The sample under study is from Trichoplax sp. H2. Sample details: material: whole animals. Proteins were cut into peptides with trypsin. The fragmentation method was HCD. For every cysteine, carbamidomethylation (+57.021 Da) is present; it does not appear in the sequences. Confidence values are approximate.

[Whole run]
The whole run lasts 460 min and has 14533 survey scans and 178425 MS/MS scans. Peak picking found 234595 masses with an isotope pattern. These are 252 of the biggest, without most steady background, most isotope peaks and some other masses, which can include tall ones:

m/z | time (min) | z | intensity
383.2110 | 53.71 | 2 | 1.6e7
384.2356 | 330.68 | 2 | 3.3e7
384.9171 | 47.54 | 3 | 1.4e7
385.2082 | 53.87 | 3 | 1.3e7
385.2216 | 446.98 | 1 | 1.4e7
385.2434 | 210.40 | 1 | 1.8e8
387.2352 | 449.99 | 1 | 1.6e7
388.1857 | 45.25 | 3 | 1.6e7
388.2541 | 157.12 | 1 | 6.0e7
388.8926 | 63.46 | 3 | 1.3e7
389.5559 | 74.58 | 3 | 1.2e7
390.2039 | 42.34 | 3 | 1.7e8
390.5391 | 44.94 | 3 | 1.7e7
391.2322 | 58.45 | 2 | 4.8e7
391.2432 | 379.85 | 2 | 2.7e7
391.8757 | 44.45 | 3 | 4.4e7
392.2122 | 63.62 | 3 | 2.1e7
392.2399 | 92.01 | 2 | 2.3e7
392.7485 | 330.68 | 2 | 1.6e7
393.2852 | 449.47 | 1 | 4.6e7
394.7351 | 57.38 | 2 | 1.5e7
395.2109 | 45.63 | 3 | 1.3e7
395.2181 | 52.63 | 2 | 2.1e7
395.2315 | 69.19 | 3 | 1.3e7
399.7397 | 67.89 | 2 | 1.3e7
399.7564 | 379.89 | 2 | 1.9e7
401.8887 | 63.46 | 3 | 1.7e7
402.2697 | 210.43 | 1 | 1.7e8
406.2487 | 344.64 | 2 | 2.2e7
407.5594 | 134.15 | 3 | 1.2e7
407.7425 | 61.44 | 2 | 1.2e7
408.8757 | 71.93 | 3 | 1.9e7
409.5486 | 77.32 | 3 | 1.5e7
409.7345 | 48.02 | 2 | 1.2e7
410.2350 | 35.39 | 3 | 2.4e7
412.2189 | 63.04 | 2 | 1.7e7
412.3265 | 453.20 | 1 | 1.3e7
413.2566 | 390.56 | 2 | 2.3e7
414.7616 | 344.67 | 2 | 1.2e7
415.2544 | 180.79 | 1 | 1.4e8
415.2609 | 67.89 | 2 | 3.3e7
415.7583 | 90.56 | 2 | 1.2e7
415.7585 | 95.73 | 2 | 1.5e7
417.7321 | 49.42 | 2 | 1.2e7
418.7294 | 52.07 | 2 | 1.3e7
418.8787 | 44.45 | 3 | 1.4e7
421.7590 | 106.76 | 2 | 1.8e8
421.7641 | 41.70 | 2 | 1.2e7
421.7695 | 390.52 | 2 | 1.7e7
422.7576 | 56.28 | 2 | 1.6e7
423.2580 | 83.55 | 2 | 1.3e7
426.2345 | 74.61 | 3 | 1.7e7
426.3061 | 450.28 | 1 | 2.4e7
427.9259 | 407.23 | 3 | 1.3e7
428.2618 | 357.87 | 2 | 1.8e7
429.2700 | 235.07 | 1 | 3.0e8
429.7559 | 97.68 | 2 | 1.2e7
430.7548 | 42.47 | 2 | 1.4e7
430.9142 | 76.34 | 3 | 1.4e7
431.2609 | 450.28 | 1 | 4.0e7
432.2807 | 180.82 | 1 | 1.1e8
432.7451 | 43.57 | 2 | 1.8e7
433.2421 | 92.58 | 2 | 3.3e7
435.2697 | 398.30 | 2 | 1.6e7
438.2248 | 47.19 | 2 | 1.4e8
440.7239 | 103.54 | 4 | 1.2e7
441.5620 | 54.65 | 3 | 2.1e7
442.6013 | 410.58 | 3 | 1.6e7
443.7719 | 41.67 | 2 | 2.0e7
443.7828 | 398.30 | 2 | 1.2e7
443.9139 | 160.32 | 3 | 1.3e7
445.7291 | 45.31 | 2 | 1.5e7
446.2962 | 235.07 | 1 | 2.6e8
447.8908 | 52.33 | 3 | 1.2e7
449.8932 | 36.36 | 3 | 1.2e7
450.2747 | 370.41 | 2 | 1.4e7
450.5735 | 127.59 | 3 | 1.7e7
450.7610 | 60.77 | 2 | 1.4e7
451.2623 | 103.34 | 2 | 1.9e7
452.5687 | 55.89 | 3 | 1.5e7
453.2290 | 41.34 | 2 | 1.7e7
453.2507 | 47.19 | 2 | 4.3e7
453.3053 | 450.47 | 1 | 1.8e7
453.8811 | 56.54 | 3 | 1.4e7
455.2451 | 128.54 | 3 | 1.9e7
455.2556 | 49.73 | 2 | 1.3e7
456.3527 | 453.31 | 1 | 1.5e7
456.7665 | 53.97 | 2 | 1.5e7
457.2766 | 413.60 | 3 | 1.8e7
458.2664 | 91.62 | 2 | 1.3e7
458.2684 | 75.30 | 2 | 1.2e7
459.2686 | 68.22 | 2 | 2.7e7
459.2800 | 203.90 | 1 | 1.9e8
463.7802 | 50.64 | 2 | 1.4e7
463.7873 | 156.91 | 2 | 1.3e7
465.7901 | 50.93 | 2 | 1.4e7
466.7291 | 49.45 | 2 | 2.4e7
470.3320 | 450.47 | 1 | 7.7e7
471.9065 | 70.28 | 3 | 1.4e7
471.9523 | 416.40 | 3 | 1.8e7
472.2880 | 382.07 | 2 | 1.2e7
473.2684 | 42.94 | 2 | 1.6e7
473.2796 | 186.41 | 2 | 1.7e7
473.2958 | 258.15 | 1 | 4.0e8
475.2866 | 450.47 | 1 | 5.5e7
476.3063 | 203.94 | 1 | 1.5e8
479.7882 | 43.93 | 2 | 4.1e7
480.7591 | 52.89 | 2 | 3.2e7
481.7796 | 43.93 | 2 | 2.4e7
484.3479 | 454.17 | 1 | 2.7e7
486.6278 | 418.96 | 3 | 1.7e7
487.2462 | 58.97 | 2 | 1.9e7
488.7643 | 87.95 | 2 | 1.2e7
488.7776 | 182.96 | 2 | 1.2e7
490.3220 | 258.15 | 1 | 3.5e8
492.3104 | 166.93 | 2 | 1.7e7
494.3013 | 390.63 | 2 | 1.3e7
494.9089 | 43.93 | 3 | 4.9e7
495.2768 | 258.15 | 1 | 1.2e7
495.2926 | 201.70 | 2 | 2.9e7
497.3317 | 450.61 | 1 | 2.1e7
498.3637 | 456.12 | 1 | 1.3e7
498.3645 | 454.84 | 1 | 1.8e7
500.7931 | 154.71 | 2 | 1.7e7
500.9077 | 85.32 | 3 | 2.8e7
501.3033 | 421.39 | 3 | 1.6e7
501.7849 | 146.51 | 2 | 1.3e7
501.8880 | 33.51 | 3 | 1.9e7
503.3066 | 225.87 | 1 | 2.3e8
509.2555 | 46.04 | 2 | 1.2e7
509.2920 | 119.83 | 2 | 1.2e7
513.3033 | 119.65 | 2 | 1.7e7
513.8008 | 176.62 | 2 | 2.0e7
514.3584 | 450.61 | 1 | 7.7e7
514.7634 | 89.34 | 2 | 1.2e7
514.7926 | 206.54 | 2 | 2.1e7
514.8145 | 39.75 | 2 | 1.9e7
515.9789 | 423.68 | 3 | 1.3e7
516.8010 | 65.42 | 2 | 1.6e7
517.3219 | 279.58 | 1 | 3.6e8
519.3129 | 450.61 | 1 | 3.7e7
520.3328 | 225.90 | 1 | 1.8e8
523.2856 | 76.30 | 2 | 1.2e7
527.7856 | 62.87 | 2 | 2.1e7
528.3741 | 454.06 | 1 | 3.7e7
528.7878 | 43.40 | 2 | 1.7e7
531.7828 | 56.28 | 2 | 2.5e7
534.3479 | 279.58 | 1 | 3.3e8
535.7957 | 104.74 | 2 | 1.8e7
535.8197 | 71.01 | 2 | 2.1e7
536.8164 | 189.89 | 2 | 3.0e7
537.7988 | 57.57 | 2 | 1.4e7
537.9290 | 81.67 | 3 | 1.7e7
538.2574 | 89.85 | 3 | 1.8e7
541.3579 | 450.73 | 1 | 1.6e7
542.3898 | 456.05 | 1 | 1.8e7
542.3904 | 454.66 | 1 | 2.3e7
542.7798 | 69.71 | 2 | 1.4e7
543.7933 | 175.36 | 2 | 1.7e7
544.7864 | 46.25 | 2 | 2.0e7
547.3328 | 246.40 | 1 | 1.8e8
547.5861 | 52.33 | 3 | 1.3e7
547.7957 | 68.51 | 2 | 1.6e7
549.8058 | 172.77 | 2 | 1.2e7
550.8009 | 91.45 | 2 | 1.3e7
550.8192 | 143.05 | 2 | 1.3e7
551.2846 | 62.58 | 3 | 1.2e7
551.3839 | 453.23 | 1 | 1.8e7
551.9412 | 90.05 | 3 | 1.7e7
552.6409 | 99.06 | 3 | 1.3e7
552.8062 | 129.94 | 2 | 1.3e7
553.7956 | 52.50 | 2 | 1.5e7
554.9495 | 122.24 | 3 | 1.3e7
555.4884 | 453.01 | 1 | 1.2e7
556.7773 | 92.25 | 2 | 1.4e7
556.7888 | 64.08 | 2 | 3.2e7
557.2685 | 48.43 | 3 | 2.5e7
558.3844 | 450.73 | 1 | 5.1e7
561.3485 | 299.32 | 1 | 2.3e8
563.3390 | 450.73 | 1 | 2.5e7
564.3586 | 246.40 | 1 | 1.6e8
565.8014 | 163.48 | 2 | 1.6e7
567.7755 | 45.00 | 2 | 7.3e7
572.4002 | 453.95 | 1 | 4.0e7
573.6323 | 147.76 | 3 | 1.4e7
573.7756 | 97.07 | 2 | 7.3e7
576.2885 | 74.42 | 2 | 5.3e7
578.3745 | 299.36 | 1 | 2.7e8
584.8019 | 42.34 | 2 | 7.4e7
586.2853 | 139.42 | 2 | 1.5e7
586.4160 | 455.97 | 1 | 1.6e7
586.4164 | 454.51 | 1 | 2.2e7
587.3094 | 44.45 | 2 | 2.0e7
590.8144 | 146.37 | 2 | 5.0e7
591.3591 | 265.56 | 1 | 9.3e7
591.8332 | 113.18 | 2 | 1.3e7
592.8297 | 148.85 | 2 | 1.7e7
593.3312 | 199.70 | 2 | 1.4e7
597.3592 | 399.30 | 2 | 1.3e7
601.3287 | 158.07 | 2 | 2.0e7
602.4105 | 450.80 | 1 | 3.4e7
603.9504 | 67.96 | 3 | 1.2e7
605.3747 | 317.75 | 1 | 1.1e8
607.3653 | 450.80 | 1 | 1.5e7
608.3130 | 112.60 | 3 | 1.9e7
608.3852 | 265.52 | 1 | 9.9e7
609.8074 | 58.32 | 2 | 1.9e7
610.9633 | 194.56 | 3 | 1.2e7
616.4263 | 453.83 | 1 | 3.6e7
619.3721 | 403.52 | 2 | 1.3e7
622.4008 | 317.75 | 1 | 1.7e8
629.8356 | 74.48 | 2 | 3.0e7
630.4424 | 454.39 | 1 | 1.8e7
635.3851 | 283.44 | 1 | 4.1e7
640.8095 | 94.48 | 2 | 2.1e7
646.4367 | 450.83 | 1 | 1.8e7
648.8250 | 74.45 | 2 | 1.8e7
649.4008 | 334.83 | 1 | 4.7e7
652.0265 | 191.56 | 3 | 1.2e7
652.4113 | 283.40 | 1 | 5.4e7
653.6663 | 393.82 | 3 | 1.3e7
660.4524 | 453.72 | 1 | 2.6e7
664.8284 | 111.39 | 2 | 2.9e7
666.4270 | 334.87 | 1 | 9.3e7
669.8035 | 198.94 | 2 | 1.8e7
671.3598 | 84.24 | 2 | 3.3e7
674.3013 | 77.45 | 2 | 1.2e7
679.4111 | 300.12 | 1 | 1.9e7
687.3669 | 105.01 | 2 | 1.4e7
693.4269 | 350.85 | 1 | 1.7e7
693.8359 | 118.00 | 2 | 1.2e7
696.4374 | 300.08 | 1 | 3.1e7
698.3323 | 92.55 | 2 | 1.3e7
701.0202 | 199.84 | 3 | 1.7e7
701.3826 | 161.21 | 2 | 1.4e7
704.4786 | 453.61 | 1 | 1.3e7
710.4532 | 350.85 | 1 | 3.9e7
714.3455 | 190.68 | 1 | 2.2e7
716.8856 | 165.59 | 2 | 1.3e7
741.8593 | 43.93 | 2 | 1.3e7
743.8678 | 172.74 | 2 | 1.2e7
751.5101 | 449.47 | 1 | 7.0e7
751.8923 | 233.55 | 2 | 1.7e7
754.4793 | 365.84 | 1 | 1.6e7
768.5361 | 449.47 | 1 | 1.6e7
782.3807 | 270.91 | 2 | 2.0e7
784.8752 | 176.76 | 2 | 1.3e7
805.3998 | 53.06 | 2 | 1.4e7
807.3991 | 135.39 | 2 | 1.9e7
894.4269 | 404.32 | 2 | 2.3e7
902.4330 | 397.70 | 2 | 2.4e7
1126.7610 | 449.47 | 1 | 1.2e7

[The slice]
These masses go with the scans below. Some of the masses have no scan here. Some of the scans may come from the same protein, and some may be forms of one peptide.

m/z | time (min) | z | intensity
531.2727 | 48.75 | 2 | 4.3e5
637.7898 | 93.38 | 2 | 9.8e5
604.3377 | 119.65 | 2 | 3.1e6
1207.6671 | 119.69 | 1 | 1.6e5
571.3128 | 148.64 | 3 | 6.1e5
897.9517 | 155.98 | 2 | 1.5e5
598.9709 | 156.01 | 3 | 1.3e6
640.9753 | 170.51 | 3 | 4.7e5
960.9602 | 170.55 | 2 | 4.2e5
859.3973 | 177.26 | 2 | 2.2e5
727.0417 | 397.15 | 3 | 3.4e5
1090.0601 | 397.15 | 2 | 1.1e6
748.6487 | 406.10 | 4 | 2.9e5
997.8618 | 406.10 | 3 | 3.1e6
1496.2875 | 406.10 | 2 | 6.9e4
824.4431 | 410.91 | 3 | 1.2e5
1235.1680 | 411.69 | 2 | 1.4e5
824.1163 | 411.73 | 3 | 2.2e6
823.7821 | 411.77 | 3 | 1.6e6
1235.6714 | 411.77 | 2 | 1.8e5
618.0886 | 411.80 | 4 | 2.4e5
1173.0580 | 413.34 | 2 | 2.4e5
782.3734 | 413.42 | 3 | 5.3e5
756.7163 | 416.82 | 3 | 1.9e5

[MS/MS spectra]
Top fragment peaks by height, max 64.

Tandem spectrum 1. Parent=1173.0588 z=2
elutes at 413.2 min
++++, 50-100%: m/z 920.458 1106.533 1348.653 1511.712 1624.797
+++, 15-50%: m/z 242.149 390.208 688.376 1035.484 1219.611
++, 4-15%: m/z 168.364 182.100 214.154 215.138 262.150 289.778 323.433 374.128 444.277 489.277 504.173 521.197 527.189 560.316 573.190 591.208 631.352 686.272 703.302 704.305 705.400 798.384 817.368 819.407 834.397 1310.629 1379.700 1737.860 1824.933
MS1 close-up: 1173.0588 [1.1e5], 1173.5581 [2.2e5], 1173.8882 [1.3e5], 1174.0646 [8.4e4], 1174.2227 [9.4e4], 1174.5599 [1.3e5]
Interpreted peaks: {"y2": 262.150, "y4": 390.208, "y5": 489.277, "y6": 560.316, "y7": 631.352, "y8": 688.376, "y9": 819.407, "y10": 920.458, "y11": 1035.484, "y12": 1106.533, "y13": 1219.611, "y14": 1348.653, "y15": 1511.712, "y16": 1624.797, "y17": 1737.860, "y18": 1824.933, "b4": 374.128, "b5": 521.197, "b8": 834.397, "b12": 1310.629, "b5-NH3": 504.173, "b6-NH3": 591.208, "b7-H2O": 703.302, "b8-NH3": 817.368, "AAV internal": 242.149}
Peptide matches:
1. SGDNFSLLYELADTMGAAVGASR (prob. 99%)

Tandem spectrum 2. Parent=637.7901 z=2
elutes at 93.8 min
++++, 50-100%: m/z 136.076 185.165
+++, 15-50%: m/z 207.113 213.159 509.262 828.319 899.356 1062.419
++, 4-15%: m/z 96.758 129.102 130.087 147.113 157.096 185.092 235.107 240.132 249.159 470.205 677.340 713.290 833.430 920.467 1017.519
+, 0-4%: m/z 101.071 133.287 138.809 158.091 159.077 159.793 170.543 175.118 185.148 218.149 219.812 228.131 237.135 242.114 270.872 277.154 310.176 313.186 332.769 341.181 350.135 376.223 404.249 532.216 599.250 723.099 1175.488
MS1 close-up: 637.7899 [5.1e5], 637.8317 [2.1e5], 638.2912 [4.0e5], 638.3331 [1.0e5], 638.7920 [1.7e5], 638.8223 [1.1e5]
Interpreted peaks: {"y1": 147.113, "y2": 310.176, "y3": 470.205, "y4": 599.250, "y5": 713.290, "y6": 828.319, "y7": 899.356, "y8": 1062.419, "b2": 213.159, "b3": 376.223, "y1-H2O": 129.102, "y1-NH3": 130.087, "a2": 185.165, "YA-CO internal": 207.113, "YA internal": 235.107, "LY-CO internal": 249.159, "LY internal": 277.154, "YAD internal": 350.135, "immonium Y": 136.076}
Peptide matches:
1. VLYADNECYK (prob. 99%)

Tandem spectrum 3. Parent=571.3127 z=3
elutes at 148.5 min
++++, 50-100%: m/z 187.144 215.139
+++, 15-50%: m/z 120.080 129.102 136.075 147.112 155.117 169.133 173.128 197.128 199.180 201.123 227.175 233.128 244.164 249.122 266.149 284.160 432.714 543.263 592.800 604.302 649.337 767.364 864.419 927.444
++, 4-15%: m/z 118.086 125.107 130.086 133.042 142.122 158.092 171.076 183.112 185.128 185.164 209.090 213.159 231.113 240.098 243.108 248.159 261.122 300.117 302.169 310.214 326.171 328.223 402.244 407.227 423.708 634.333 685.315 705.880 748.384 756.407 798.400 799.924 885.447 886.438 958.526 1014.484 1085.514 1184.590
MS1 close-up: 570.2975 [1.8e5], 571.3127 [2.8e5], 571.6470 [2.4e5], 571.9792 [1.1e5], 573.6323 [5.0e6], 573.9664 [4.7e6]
Interpreted peaks: {"y1": 147.112, "y2": 248.159, "y6": 634.333, "y7": 748.384, "y8": 885.447, "y9": 1014.484, "y10": 1085.514, "y10++": 543.263, "y11": 1184.590, "y11++": 592.800, "y12++": 649.337, "y13++": 705.880, "y14++": 756.407, "y15++": 799.924, "b2": 201.123, "b3": 302.169, "y1-H2O": 129.102, "y1-NH3": 130.086, "b2-H2O": 183.112, "b3-H2O": 284.160, "a2": 173.128, "TLI-H2O internal": 310.214, "TLI internal": 328.223}
Peptide matches:
1. LSTLIVAEHNGESLTK (prob. 99%)

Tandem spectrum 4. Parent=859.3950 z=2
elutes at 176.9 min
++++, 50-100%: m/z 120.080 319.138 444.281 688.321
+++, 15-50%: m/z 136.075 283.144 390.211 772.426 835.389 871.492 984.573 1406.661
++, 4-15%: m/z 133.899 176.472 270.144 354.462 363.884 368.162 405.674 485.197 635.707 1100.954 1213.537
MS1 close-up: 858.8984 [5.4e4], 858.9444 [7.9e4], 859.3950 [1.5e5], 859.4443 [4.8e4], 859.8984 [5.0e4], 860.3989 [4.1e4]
Interpreted peaks: none
Peptide matches: not identified

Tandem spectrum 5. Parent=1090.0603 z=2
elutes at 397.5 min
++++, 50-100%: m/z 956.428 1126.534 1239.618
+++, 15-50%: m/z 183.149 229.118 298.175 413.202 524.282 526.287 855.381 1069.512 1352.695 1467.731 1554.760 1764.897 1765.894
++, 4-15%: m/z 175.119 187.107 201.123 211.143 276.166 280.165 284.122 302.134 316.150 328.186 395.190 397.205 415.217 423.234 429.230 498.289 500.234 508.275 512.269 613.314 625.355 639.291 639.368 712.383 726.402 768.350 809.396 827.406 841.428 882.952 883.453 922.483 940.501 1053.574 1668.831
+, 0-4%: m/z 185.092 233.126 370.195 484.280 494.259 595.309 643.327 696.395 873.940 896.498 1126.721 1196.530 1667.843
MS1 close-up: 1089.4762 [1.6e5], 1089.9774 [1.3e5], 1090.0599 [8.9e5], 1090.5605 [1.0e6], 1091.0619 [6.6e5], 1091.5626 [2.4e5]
Interpreted peaks: {"y1": 175.119, "y2": 276.166, "y3": 423.234, "y4": 524.282, "y6": 768.350, "y7": 855.381, "y8": 956.428, "y9": 1069.512, "y10": 1126.534, "y11": 1239.618, "y12": 1352.695, "y13": 1467.731, "y14": 1554.760, "y15": 1667.843, "y16": 1764.897, "y16++": 882.952, "b2": 229.118, "b3": 328.186, "b4": 415.217, "b5": 512.269, "b6": 625.355, "b7": 712.383, "b8": 827.406, "b9": 940.501, "b10": 1053.574, "y16-H2O++": 873.940, "b4-H2O": 397.205, "b5-H2O": 494.259, "b8-H2O": 809.396, "b9-H2O": 922.483, "a2": 201.123, "PI-CO internal": 183.149, "SP internal": 185.092, "VS internal": 187.107, "PI internal": 211.143, "SPI-H2O internal": 280.165, "DVS-H2O internal": 284.122, "SPI internal": 298.175, "DVS internal": 302.134, "ISD internal": 316.150, "PISD internal": 413.202, "ISDI internal": 429.230, "PISDI internal": 526.287, "PISDII internal": 639.368, "y16++ iso1": 883.453, "y16 iso1": 1765.894}
Peptide matches:
1. LDVSPISDIIGITSEDTFTR (prob. 99%)

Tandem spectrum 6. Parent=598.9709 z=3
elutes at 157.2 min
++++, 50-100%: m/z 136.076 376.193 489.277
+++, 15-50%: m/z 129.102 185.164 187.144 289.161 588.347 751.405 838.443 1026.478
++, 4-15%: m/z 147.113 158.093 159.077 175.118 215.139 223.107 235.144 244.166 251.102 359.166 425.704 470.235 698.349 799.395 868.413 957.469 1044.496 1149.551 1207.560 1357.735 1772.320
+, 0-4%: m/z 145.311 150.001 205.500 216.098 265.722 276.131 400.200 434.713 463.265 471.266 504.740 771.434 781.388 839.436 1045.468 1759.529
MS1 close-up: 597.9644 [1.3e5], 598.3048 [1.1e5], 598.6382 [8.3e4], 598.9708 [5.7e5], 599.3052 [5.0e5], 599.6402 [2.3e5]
Interpreted peaks: {"y1": 175.118, "y3": 289.161, "y4": 376.193, "y5": 489.277, "y6": 588.347, "y7": 751.405, "y8": 838.443, "b3": 359.166, "b6": 698.349, "b7": 799.395, "b7++": 400.200, "b9": 957.469, "b10": 1044.496, "b11": 1207.560, "y1-NH3": 158.093, "y5-H2O": 471.266, "b7-H2O": 781.388, "b8-H2O": 868.413, "b8-H2O++": 434.713, "b9-H2O++": 470.235, "b10-H2O": 1026.478, "SA internal": 159.077, "LT-CO internal": 187.144, "LT internal": 215.139, "SY-CO internal": 223.107, "SY internal": 251.102, "immonium Y": 136.076}
Peptide matches:
1. SDRPELTSASYVISGGR (prob. 99%)

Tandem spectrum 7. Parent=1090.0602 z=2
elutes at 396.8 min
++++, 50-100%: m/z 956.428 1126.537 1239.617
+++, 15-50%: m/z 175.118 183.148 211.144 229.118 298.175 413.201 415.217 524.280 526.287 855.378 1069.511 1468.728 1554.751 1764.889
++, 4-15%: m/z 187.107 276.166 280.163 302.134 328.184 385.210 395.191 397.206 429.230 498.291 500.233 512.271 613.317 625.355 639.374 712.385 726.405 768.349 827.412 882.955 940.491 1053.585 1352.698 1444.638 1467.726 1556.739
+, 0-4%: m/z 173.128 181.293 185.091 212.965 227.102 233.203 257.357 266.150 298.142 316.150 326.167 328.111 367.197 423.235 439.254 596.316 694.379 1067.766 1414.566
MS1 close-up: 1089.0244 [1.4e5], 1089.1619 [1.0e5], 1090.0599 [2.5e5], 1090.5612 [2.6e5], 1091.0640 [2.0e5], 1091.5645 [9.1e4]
The same precursor as scan 5. Recurring here: that scan's y9, y10, y11, y12, y13, y14, y16 and y16++.
Interpreted peaks: {"y1": 175.118, "y2": 276.166, "y3": 423.235, "y4": 524.280, "y6": 768.349, "y7": 855.378, "y8": 956.428, "y9": 1069.511, "y10": 1126.537, "y11": 1239.617, "y12": 1352.698, "y13": 1467.726, "y14": 1554.751, "y16": 1764.889, "y16++": 882.955, "b2": 229.118, "b3": 328.184, "b4": 415.217, "b5": 512.271, "b6": 625.355, "b7": 712.385, "b8": 827.412, "b9": 940.491, "b10": 1053.585, "b4-H2O": 397.206, "b7-H2O": 694.379, "PI-CO internal": 183.148, "SP internal": 185.091, "VS internal": 187.107, "PI internal": 211.144, "SPI-H2O internal": 280.163, "SPI internal": 298.175, "DVS internal": 302.134, "ISD internal": 316.150, "SPIS internal": 385.210, "PISD internal": 413.201, "ISDI internal": 429.230, "PISDI internal": 526.287, "y13 iso1": 1468.728}
Peptide matches:
1. LDVSPISDIIGITSEDTFTR (prob. 99%)

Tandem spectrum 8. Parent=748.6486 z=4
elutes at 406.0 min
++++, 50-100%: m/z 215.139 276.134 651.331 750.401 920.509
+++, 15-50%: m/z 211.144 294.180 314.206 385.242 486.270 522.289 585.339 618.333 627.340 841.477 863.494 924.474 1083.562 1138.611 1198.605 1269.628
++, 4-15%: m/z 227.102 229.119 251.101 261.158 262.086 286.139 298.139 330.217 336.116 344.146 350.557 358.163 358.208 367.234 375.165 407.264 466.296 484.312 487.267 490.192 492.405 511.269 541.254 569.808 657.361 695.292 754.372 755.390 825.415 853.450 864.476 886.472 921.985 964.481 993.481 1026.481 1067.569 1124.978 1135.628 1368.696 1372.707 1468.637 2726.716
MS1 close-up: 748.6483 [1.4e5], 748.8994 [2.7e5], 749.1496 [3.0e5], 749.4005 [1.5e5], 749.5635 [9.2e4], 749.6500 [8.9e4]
Interpreted peaks: {"y2": 294.180, "y3": 407.264, "y4": 522.289, "y5": 651.331, "y6": 750.401, "y7": 863.494, "y8": 920.509, "y9": 1083.562, "y10": 1198.605, "y11": 1269.628, "y12": 1368.696, "b2": 215.139, "b3": 314.206, "b4": 385.242, "b5": 484.312, "b8": 841.477, "b10": 1067.569, "b11": 1138.611, "b11++": 569.808, "b12++": 618.333, "b4-H2O": 367.234, "b5-H2O": 466.296, "b16-NH3++": 853.450, "PI internal": 211.144, "PE internal": 227.102, "VE internal": 229.119, "IF internal": 261.158, "FQ internal": 276.134, "VAD internal": 286.139, "PEA internal": 298.139, "DYG internal": 336.116, "VED internal": 344.146, "PIFQ internal": 486.270, "PIFQV internal": 585.339}
Peptide matches:
1. TIVAVNKDPEAPIFQVADYGLVEDLFK (prob. 99%)

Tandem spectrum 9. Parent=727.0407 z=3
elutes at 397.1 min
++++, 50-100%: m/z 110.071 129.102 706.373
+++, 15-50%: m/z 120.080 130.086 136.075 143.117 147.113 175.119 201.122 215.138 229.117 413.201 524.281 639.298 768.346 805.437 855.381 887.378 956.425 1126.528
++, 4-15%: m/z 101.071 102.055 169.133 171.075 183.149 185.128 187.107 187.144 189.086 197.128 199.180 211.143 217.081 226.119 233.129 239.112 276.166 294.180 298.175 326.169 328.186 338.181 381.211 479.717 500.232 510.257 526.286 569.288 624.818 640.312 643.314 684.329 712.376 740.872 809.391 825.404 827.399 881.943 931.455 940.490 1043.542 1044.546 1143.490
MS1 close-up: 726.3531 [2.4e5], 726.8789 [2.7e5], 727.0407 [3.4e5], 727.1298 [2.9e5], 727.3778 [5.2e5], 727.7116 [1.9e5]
Same neutral mass as scan 7, at another charge and at about the same time. The peaks in common include scan 7's b9, y1, y2, y4, y6, y7, y8 and y10.
Interpreted peaks: {"y1": 175.119, "y2": 276.166, "y4": 524.281, "y5": 639.298, "y6": 768.346, "y7": 855.381, "y8": 956.425, "y10": 1126.528, "b2": 229.117, "b3": 328.186, "b7": 712.376, "b8": 827.399, "b9": 940.490, "y15-H2O++": 825.404, "b8-H2O": 809.391, "a2": 201.122, "SPI internal": 298.175, "PISD internal": 413.201, "PISDI internal": 526.286, "immonium E": 102.055, "immonium F": 120.080}
Peptide matches:
1. LDVSPISDIIGITSEDTFTR (prob. 99%)

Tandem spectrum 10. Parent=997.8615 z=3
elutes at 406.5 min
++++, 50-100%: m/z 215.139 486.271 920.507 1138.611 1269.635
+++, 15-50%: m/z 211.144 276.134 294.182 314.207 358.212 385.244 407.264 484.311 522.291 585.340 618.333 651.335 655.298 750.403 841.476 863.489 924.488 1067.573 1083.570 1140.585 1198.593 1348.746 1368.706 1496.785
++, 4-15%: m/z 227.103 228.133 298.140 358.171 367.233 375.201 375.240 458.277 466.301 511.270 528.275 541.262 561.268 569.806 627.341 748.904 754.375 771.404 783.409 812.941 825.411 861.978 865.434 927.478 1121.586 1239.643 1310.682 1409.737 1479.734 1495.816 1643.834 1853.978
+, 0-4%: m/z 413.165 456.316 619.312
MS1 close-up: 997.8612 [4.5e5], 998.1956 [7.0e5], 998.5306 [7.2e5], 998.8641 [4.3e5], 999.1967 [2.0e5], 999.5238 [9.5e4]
Same neutral mass as scan 8, in a different charge state. Shared peaks include that scan's y5, y6, y7, y8, y9, y10, y11 and y12.
Interpreted peaks: {"y2": 294.182, "y3": 407.264, "y4": 522.291, "y5": 651.335, "y6": 750.403, "y7": 863.489, "y8": 920.507, "y9": 1083.570, "y10": 1198.593, "y11": 1269.635, "y12": 1368.706, "y14": 1643.834, "y16": 1853.978, "y16++": 927.478, "b2": 215.139, "b3": 314.207, "b4": 385.244, "b5": 484.311, "b8": 841.476, "b10": 1067.573, "b11": 1138.611, "b11++": 569.806, "b12++": 618.333, "b13": 1348.746, "b14": 1495.816, "b16++": 861.978, "b21++": 1121.586, "y13-NH3": 1479.734, "b4-H2O": 367.233, "b5-H2O": 466.301, "a5": 456.316, "PI internal": 211.144, "PE internal": 227.103, "QV internal": 228.133, "FQ internal": 276.134, "PEA internal": 298.140, "NKD internal": 358.171, "PIF internal": 358.212, "FQV internal": 375.201, "DPEA internal": 413.165, "PIFQ internal": 486.271, "PIFQV internal": 585.340}
Peptide matches:
1. TIVAVNKDPEAPIFQVADYGLVEDLFK (prob. 99%)

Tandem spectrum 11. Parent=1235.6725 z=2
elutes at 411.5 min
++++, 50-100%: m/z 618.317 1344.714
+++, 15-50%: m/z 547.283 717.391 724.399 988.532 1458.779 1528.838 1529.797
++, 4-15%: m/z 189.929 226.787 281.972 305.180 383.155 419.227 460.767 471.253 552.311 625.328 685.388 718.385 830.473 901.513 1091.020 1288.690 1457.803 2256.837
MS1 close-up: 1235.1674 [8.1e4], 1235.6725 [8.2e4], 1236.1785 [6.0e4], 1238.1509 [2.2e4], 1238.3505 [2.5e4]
Interpreted peaks: {"y3": 305.180, "y4": 419.227, "y6": 547.283, "y7": 618.317, "y8": 717.391, "y9": 830.473, "y10": 901.513, "y11": 988.532, "y15": 1344.714, "y16": 1457.803, "y17": 1528.838, "b5": 471.253, "b6-H2O": 552.311, "b8-H2O": 724.399}
Peptide matches:
1. ATLNAVTAAQAIGGEISALVAGANASK at M+1 (prob. 90%)

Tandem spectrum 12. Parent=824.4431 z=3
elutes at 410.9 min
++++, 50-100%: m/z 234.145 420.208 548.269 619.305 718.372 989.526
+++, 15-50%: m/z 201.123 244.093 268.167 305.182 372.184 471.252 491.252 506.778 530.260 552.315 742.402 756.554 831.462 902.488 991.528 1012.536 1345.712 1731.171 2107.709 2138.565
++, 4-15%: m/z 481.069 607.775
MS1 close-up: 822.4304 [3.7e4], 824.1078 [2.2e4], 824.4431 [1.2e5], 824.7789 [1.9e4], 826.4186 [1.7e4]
Interpreted peaks: {"y2": 234.145, "y3": 305.182, "y4": 420.208, "y5": 491.252, "y6": 548.269, "y7": 619.305, "y8": 718.372, "y9": 831.462, "y10": 902.488, "y11": 989.526, "y15": 1345.712, "b5": 471.252, "b8": 742.402, "b11": 1012.536, "y6-H2O": 530.260, "y22-H2O++": 991.528, "b3-H2O": 268.167, "b6-H2O": 552.315, "VT internal": 201.123, "GGE internal": 244.093, "TAAQ internal": 372.184}
Peptide matches:
1. ATLNAVTAAQAIGGEISALVAGAN[+0.9840]ASK at M+1 (prob. 85%)

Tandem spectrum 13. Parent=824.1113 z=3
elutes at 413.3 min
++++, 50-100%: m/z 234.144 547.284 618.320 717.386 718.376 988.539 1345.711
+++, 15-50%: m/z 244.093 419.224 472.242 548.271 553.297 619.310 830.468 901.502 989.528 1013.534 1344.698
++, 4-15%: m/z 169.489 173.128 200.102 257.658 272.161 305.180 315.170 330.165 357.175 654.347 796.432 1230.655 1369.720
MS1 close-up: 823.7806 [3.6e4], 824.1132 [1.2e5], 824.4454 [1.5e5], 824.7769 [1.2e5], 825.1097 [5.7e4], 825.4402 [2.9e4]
Interpreted peaks: {"y2": 234.144, "y3": 305.180, "y4": 419.224, "y6": 547.284, "y7": 618.320, "y8": 717.386, "y9": 830.468, "y10": 901.502, "y11": 988.539, "y13": 1230.655, "y15": 1344.698, "b5": 472.242, "b11": 1013.534, "b15": 1369.720, "b6-H2O": 553.297, "b7-H2O": 654.347, "b9-H2O": 796.432, "AQ internal": 200.102, "GGE internal": 244.093, "AVT internal": 272.161, "TLN[+0.9840] internal": 330.165, "IGGE internal": 357.175}
Peptide matches:
1. ATLN[+0.9840]AVTAAQAIGGEISALVAGANASK (prob. 90%)

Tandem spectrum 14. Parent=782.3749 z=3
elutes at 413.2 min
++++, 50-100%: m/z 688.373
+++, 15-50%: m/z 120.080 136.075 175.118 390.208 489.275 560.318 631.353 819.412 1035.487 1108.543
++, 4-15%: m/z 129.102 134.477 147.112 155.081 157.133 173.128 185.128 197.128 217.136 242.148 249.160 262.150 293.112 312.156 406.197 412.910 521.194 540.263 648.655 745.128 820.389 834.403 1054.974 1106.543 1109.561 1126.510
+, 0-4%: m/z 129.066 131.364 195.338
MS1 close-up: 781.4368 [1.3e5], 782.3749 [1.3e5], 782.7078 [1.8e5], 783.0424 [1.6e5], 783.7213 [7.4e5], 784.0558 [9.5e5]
The same neutral mass as scan 1, at another charge and at about the same time. Recurring here: that scan's y4, y5, y6, y7, y8, y9, y11 and y12.
Interpreted peaks: {"y1": 175.118, "y2": 262.150, "y4": 390.208, "y5": 489.275, "y6": 560.318, "y7": 631.353, "y8": 688.373, "y9": 819.412, "y11": 1035.487, "y12": 1106.543, "b5": 521.194, "b8": 834.403, "b10": 1126.510, "GA internal": 129.066, "LA-CO internal": 157.133, "LA internal": 185.128, "AAV internal": 242.148, "YE internal": 293.112, "LYE internal": 406.197, "immonium F": 120.080, "immonium Y": 136.075}
Peptide matches:
1. SGDNFSLLYELADTMGAAVGASR (prob. 99%)

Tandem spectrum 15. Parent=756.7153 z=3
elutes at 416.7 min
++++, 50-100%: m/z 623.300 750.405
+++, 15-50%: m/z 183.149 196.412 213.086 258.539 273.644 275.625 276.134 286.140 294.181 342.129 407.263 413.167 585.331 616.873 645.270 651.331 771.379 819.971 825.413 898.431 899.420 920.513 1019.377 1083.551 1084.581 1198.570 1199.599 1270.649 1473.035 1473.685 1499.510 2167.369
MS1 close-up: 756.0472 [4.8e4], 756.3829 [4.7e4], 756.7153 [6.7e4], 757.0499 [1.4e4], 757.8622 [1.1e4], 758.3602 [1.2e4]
Interpreted peaks: {"y2": 294.181, "y3": 407.263, "y5": 651.331, "y6": 750.405, "y8": 920.513, "y9": 1083.551, "b2": 213.086, "b3": 342.129, "b4": 413.167, "b6": 623.300, "b8": 898.431, "FQ internal": 276.134, "VAD internal": 286.140}
Peptide matches:
1. DPEAPIFQVADYGLVEDLFK at M+2 (prob. 99%)

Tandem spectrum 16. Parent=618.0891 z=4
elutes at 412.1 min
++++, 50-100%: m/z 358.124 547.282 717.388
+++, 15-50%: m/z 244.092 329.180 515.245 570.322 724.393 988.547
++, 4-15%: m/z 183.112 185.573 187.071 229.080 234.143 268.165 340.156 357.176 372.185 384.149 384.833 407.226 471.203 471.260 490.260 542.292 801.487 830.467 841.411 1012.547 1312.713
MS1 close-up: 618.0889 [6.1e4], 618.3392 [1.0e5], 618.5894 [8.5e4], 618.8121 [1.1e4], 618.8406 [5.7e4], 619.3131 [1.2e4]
Relative to scan 13, the neutral mass is about 0.98 Da lighter. Recurring here: that scan's y2, y6, y8, y9 and y11. Shifted by that mass: scan 13's b5 to 471.260, b11 to 1012.547.
Interpreted peaks: {"y2": 234.143, "y5": 490.260, "y6": 547.282, "y8": 717.388, "y9": 830.467, "y11": 988.547, "b5": 471.260, "b6": 570.322, "b11": 1012.547, "y9-NH3++": 407.226, "b3-H2O": 268.165, "b8-H2O": 724.393, "GE internal": 187.071, "GGE internal": 244.092, "TLN internal": 329.180, "IGGE internal": 357.176, "TAAQ internal": 372.185}
Peptide matches:
1. ATLNAVTAAQAIGGEISALVAGANASK (prob. 90%)

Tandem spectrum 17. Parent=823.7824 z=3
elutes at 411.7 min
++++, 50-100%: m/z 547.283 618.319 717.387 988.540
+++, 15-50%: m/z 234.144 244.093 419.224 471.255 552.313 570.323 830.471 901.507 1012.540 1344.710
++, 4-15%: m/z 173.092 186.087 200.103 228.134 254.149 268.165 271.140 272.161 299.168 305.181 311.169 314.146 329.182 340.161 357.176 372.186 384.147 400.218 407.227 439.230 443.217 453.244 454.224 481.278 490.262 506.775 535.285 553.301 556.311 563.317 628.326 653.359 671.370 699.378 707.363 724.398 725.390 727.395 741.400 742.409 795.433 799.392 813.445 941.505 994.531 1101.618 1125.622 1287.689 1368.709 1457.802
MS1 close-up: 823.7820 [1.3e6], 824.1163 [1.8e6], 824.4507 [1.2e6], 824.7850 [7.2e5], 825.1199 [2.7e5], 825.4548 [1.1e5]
Same neutral mass as scan 16, at another charge and at about the same time. Recurring here: that scan's b6, b11, y2, y5, y6, y8, y9 and y11.
Interpreted peaks: {"y2": 234.144, "y3": 305.181, "y4": 419.224, "y5": 490.262, "y6": 547.283, "y7": 618.319, "y8": 717.387, "y9": 830.471, "y10": 901.507, "y11": 988.540, "y12": 1101.618, "y14": 1287.689, "y15": 1344.710, "y16": 1457.802, "b2": 173.092, "b4": 400.218, "b5": 471.255, "b6": 570.323, "b7": 671.370, "b8": 742.409, "b9": 813.445, "b10": 941.505, "b11": 1012.540, "b12": 1125.622, "b15": 1368.709, "y8-H2O": 699.378, "y9-NH3++": 407.227, "b3-H2O": 268.165, "b5-H2O": 453.244, "b5-NH3": 454.224, "b6-H2O": 552.313, "b6-NH3": 553.301, "b7-H2O": 653.359, "b8-H2O": 724.398, "b9-H2O": 795.433, "b11-H2O": 994.531, "NA internal": 186.087, "AQ internal": 200.103, "LN internal": 228.134, "GGE internal": 244.093, "AVT-H2O internal": 254.149, "AAQ internal": 271.140, "AVT internal": 272.161, "LNA internal": 299.168, "TLN-H2O internal": 311.169, "AGAN internal": 314.146, "TLN internal": 329.182, "IGGE internal": 357.176, "TAAQ internal": 372.186}
Peptide matches:
1. ATLNAVTAAQAIGGEISALVAGANASK (prob. 99%)

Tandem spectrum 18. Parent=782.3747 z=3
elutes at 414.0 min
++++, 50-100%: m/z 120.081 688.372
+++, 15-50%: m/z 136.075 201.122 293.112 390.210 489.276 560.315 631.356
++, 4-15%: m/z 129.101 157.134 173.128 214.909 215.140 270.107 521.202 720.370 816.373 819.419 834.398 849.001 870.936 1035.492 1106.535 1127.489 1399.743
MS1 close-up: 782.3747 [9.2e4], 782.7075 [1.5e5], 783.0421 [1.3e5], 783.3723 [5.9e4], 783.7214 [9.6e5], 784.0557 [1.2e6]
The same precursor as scan 14. The peaks in common include that scan's y4, y5, y6, y7, y8, y9, y11 and y12.
Interpreted peaks: {"y4": 390.210, "y5": 489.276, "y6": 560.315, "y7": 631.356, "y8": 688.372, "y9": 819.419, "y11": 1035.492, "y12": 1106.535, "b5": 521.202, "b8": 834.398, "SL-CO internal": 173.128, "SL internal": 201.122, "YE internal": 293.112, "immonium F": 120.081, "immonium Y": 136.075}
Peptide matches:
1. SGDNFSLLYELADTMGAAVGASR (prob. 90%)

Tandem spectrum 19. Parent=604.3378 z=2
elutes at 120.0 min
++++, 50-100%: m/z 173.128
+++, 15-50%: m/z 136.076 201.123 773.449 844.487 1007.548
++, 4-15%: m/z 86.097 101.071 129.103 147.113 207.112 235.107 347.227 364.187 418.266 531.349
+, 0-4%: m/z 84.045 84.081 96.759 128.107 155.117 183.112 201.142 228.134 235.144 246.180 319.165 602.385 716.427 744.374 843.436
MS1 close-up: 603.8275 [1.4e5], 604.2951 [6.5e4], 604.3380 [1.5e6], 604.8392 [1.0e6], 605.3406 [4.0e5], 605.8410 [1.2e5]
Interpreted peaks: {"y1": 147.113, "y2": 246.180, "y3": 347.227, "y4": 418.266, "y5": 531.349, "y6": 602.385, "y7": 716.427, "y8": 773.449, "y9": 844.487, "y10": 1007.548, "b2": 201.123, "b3": 364.187, "y1-H2O": 129.103, "b2-H2O": 183.112, "b9-H2O": 843.436, "a2": 173.128, "YA-CO internal": 207.112, "YA internal": 235.107, "immonium K-NH3": 84.081, "immonium L/I": 86.097, "immonium Y": 136.076}
Peptide matches:
1. TVYAGNAIATVK (prob. 99%)

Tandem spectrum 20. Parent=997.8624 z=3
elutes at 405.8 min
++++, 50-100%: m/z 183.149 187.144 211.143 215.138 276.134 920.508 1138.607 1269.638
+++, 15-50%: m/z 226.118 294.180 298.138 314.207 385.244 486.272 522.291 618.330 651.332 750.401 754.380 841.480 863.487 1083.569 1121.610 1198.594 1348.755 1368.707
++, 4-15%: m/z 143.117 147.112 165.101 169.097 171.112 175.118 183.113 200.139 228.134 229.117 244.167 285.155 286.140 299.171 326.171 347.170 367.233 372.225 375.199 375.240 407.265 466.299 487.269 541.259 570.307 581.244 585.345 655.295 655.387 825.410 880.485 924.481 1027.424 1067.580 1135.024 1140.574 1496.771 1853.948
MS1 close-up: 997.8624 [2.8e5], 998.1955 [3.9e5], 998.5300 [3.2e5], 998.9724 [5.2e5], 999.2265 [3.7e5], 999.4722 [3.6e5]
Same neutral mass as scan 8, at another charge and at about the same time. Recurring here: scan 8's y5, y6, y7, y8, y9, y10, y11 and y12.
Interpreted peaks: {"y1": 147.112, "y2": 294.180, "y3": 407.265, "y4": 522.291, "y5": 651.332, "y5++": 326.171, "y6": 750.401, "y7": 863.487, "y8": 920.508, "y9": 1083.569, "y10": 1198.594, "y11": 1269.638, "y12": 1368.707, "y13": 1496.771, "y16": 1853.948, "b2": 215.138, "b3": 314.207, "b4": 385.244, "b8": 841.480, "b10": 1067.580, "b11": 1138.607, "b12++": 618.330, "b13": 1348.755, "b4-H2O": 367.233, "b5-H2O": 466.299, "a2": 187.144, "VA-CO internal": 143.117, "AP internal": 169.097, "VA internal": 171.112, "PI-CO internal": 183.149, "QV-CO internal": 200.139, "PI internal": 211.143, "QV internal": 228.134, "VE internal": 229.117, "FQ internal": 276.134, "AVN internal": 285.155, "VAD internal": 286.140, "PEA internal": 298.138, "QVA internal": 299.171, "PIFQ internal": 486.272}
Peptide matches:
1. TIVAVNKDPEAPIFQVADYGLVEDLFK (prob. 99%)

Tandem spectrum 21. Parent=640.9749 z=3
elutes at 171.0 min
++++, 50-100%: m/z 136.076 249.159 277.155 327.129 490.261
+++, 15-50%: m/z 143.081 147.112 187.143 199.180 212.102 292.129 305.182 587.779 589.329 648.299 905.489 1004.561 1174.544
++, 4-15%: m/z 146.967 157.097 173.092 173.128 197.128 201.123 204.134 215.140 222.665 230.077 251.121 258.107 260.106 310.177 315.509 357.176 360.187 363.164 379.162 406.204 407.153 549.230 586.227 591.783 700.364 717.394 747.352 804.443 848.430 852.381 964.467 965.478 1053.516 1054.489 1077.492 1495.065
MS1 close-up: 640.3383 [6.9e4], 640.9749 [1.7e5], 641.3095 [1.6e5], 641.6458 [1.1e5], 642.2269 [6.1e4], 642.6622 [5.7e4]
Interpreted peaks: {"y1": 147.112, "y2": 204.134, "y3": 305.182, "y5": 490.261, "y6": 589.329, "y7": 717.394, "y8": 848.430, "y10": 1077.492, "y11": 1174.544, "y11++": 587.779, "y14++": 747.352, "b2": 143.081, "b4": 357.176, "b7": 648.299, "y7-NH3": 700.364, "VG internal": 157.097, "VP internal": 197.128, "PN internal": 212.102, "ND internal": 230.077, "MQ internal": 260.106, "AGY internal": 292.129, "PND internal": 327.129, "DAGY internal": 407.153, "PNDMQ internal": 586.227, "immonium Y": 136.076}
Peptide matches:
1. AAVDAGYVPNDMQVGQTGK (prob. 99%)

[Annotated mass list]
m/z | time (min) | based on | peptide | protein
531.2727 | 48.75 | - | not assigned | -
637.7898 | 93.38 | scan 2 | VLYADNECYK | Electron transfer flavoprotein subunit alpha (B3RRS3)
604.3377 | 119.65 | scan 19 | TVYAGNAIATVK | Electron transfer flavoprotein subunit alpha (B3RRS3)
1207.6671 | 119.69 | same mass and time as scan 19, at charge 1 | TVYAGNAIATVK | Electron transfer flavoprotein subunit alpha (B3RRS3)
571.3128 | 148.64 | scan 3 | LSTLIVAEHNGESLTK | Electron transfer flavoprotein subunit alpha (B3RRS3)
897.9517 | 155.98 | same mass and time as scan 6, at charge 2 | SDRPELTSASYVISGGR | Electron transfer flavoprotein subunit alpha (B3RRS3)
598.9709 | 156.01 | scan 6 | SDRPELTSASYVISGGR | Electron transfer flavoprotein subunit alpha (B3RRS3)
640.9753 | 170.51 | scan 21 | AAVDAGYVPNDMQVGQTGK | Electron transfer flavoprotein subunit alpha (B3RRS3)
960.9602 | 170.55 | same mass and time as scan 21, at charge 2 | AAVDAGYVPNDMQVGQTGK | Electron transfer flavoprotein subunit alpha (B3RRS3)
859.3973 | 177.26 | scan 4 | not assigned | -
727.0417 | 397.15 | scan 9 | LDVSPISDIIGITSEDTFTR | Electron transfer flavoprotein subunit alpha (B3RRS3)
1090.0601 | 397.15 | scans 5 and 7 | LDVSPISDIIGITSEDTFTR | Electron transfer flavoprotein subunit alpha (B3RRS3)
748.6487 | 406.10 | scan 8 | TIVAVNKDPEAPIFQVADYGLVEDLFK | Electron transfer flavoprotein subunit alpha (B3RRS3)
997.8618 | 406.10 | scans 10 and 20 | TIVAVNKDPEAPIFQVADYGLVEDLFK | Electron transfer flavoprotein subunit alpha (B3RRS3)
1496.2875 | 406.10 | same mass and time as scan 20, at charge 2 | TIVAVNKDPEAPIFQVADYGLVEDLFK | Electron transfer flavoprotein subunit alpha (B3RRS3)
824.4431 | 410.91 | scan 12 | ATLNAVTAAQAIGGEISALVAGAN[+0.9840]ASK at M+1 | Electron transfer flavoprotein subunit alpha (B3RRS3)
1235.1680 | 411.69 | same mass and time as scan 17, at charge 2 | ATLNAVTAAQAIGGEISALVAGANASK | Electron transfer flavoprotein subunit alpha (B3RRS3)
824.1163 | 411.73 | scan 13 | ATLN[+0.9840]AVTAAQAIGGEISALVAGANASK | Electron transfer flavoprotein subunit alpha (B3RRS3)
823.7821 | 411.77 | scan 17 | ATLNAVTAAQAIGGEISALVAGANASK | Electron transfer flavoprotein subunit alpha (B3RRS3)
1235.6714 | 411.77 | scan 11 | ATLNAVTAAQAIGGEISALVAGANASK at M+1 | Electron transfer flavoprotein subunit alpha (B3RRS3)
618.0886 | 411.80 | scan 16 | ATLNAVTAAQAIGGEISALVAGANASK | Electron transfer flavoprotein subunit alpha (B3RRS3)
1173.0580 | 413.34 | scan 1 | SGDNFSLLYELADTMGAAVGASR | Electron transfer flavoprotein subunit alpha (B3RRS3)
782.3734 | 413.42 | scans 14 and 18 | SGDNFSLLYELADTMGAAVGASR | Electron transfer flavoprotein subunit alpha (B3RRS3)
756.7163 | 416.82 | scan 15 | DPEAPIFQVADYGLVEDLFK at M+2 | Electron transfer flavoprotein subunit alpha (B3RRS3)

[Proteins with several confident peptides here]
- Scans 1, 2, 3, 5, 6, 7, 8, 9, 10, 11, 12, 13, 14, 15, 16, 17, 18, 19, 20 and 21: 10 peptides of Electron transfer flavoprotein subunit alpha (TRIADDRAFT_63743, B3RRS3, Trichoplax adhaerens). These scans cover residues 27-69, 83-92, 134-165, 214-230, 234-275 and 302-328 of its 343 residues.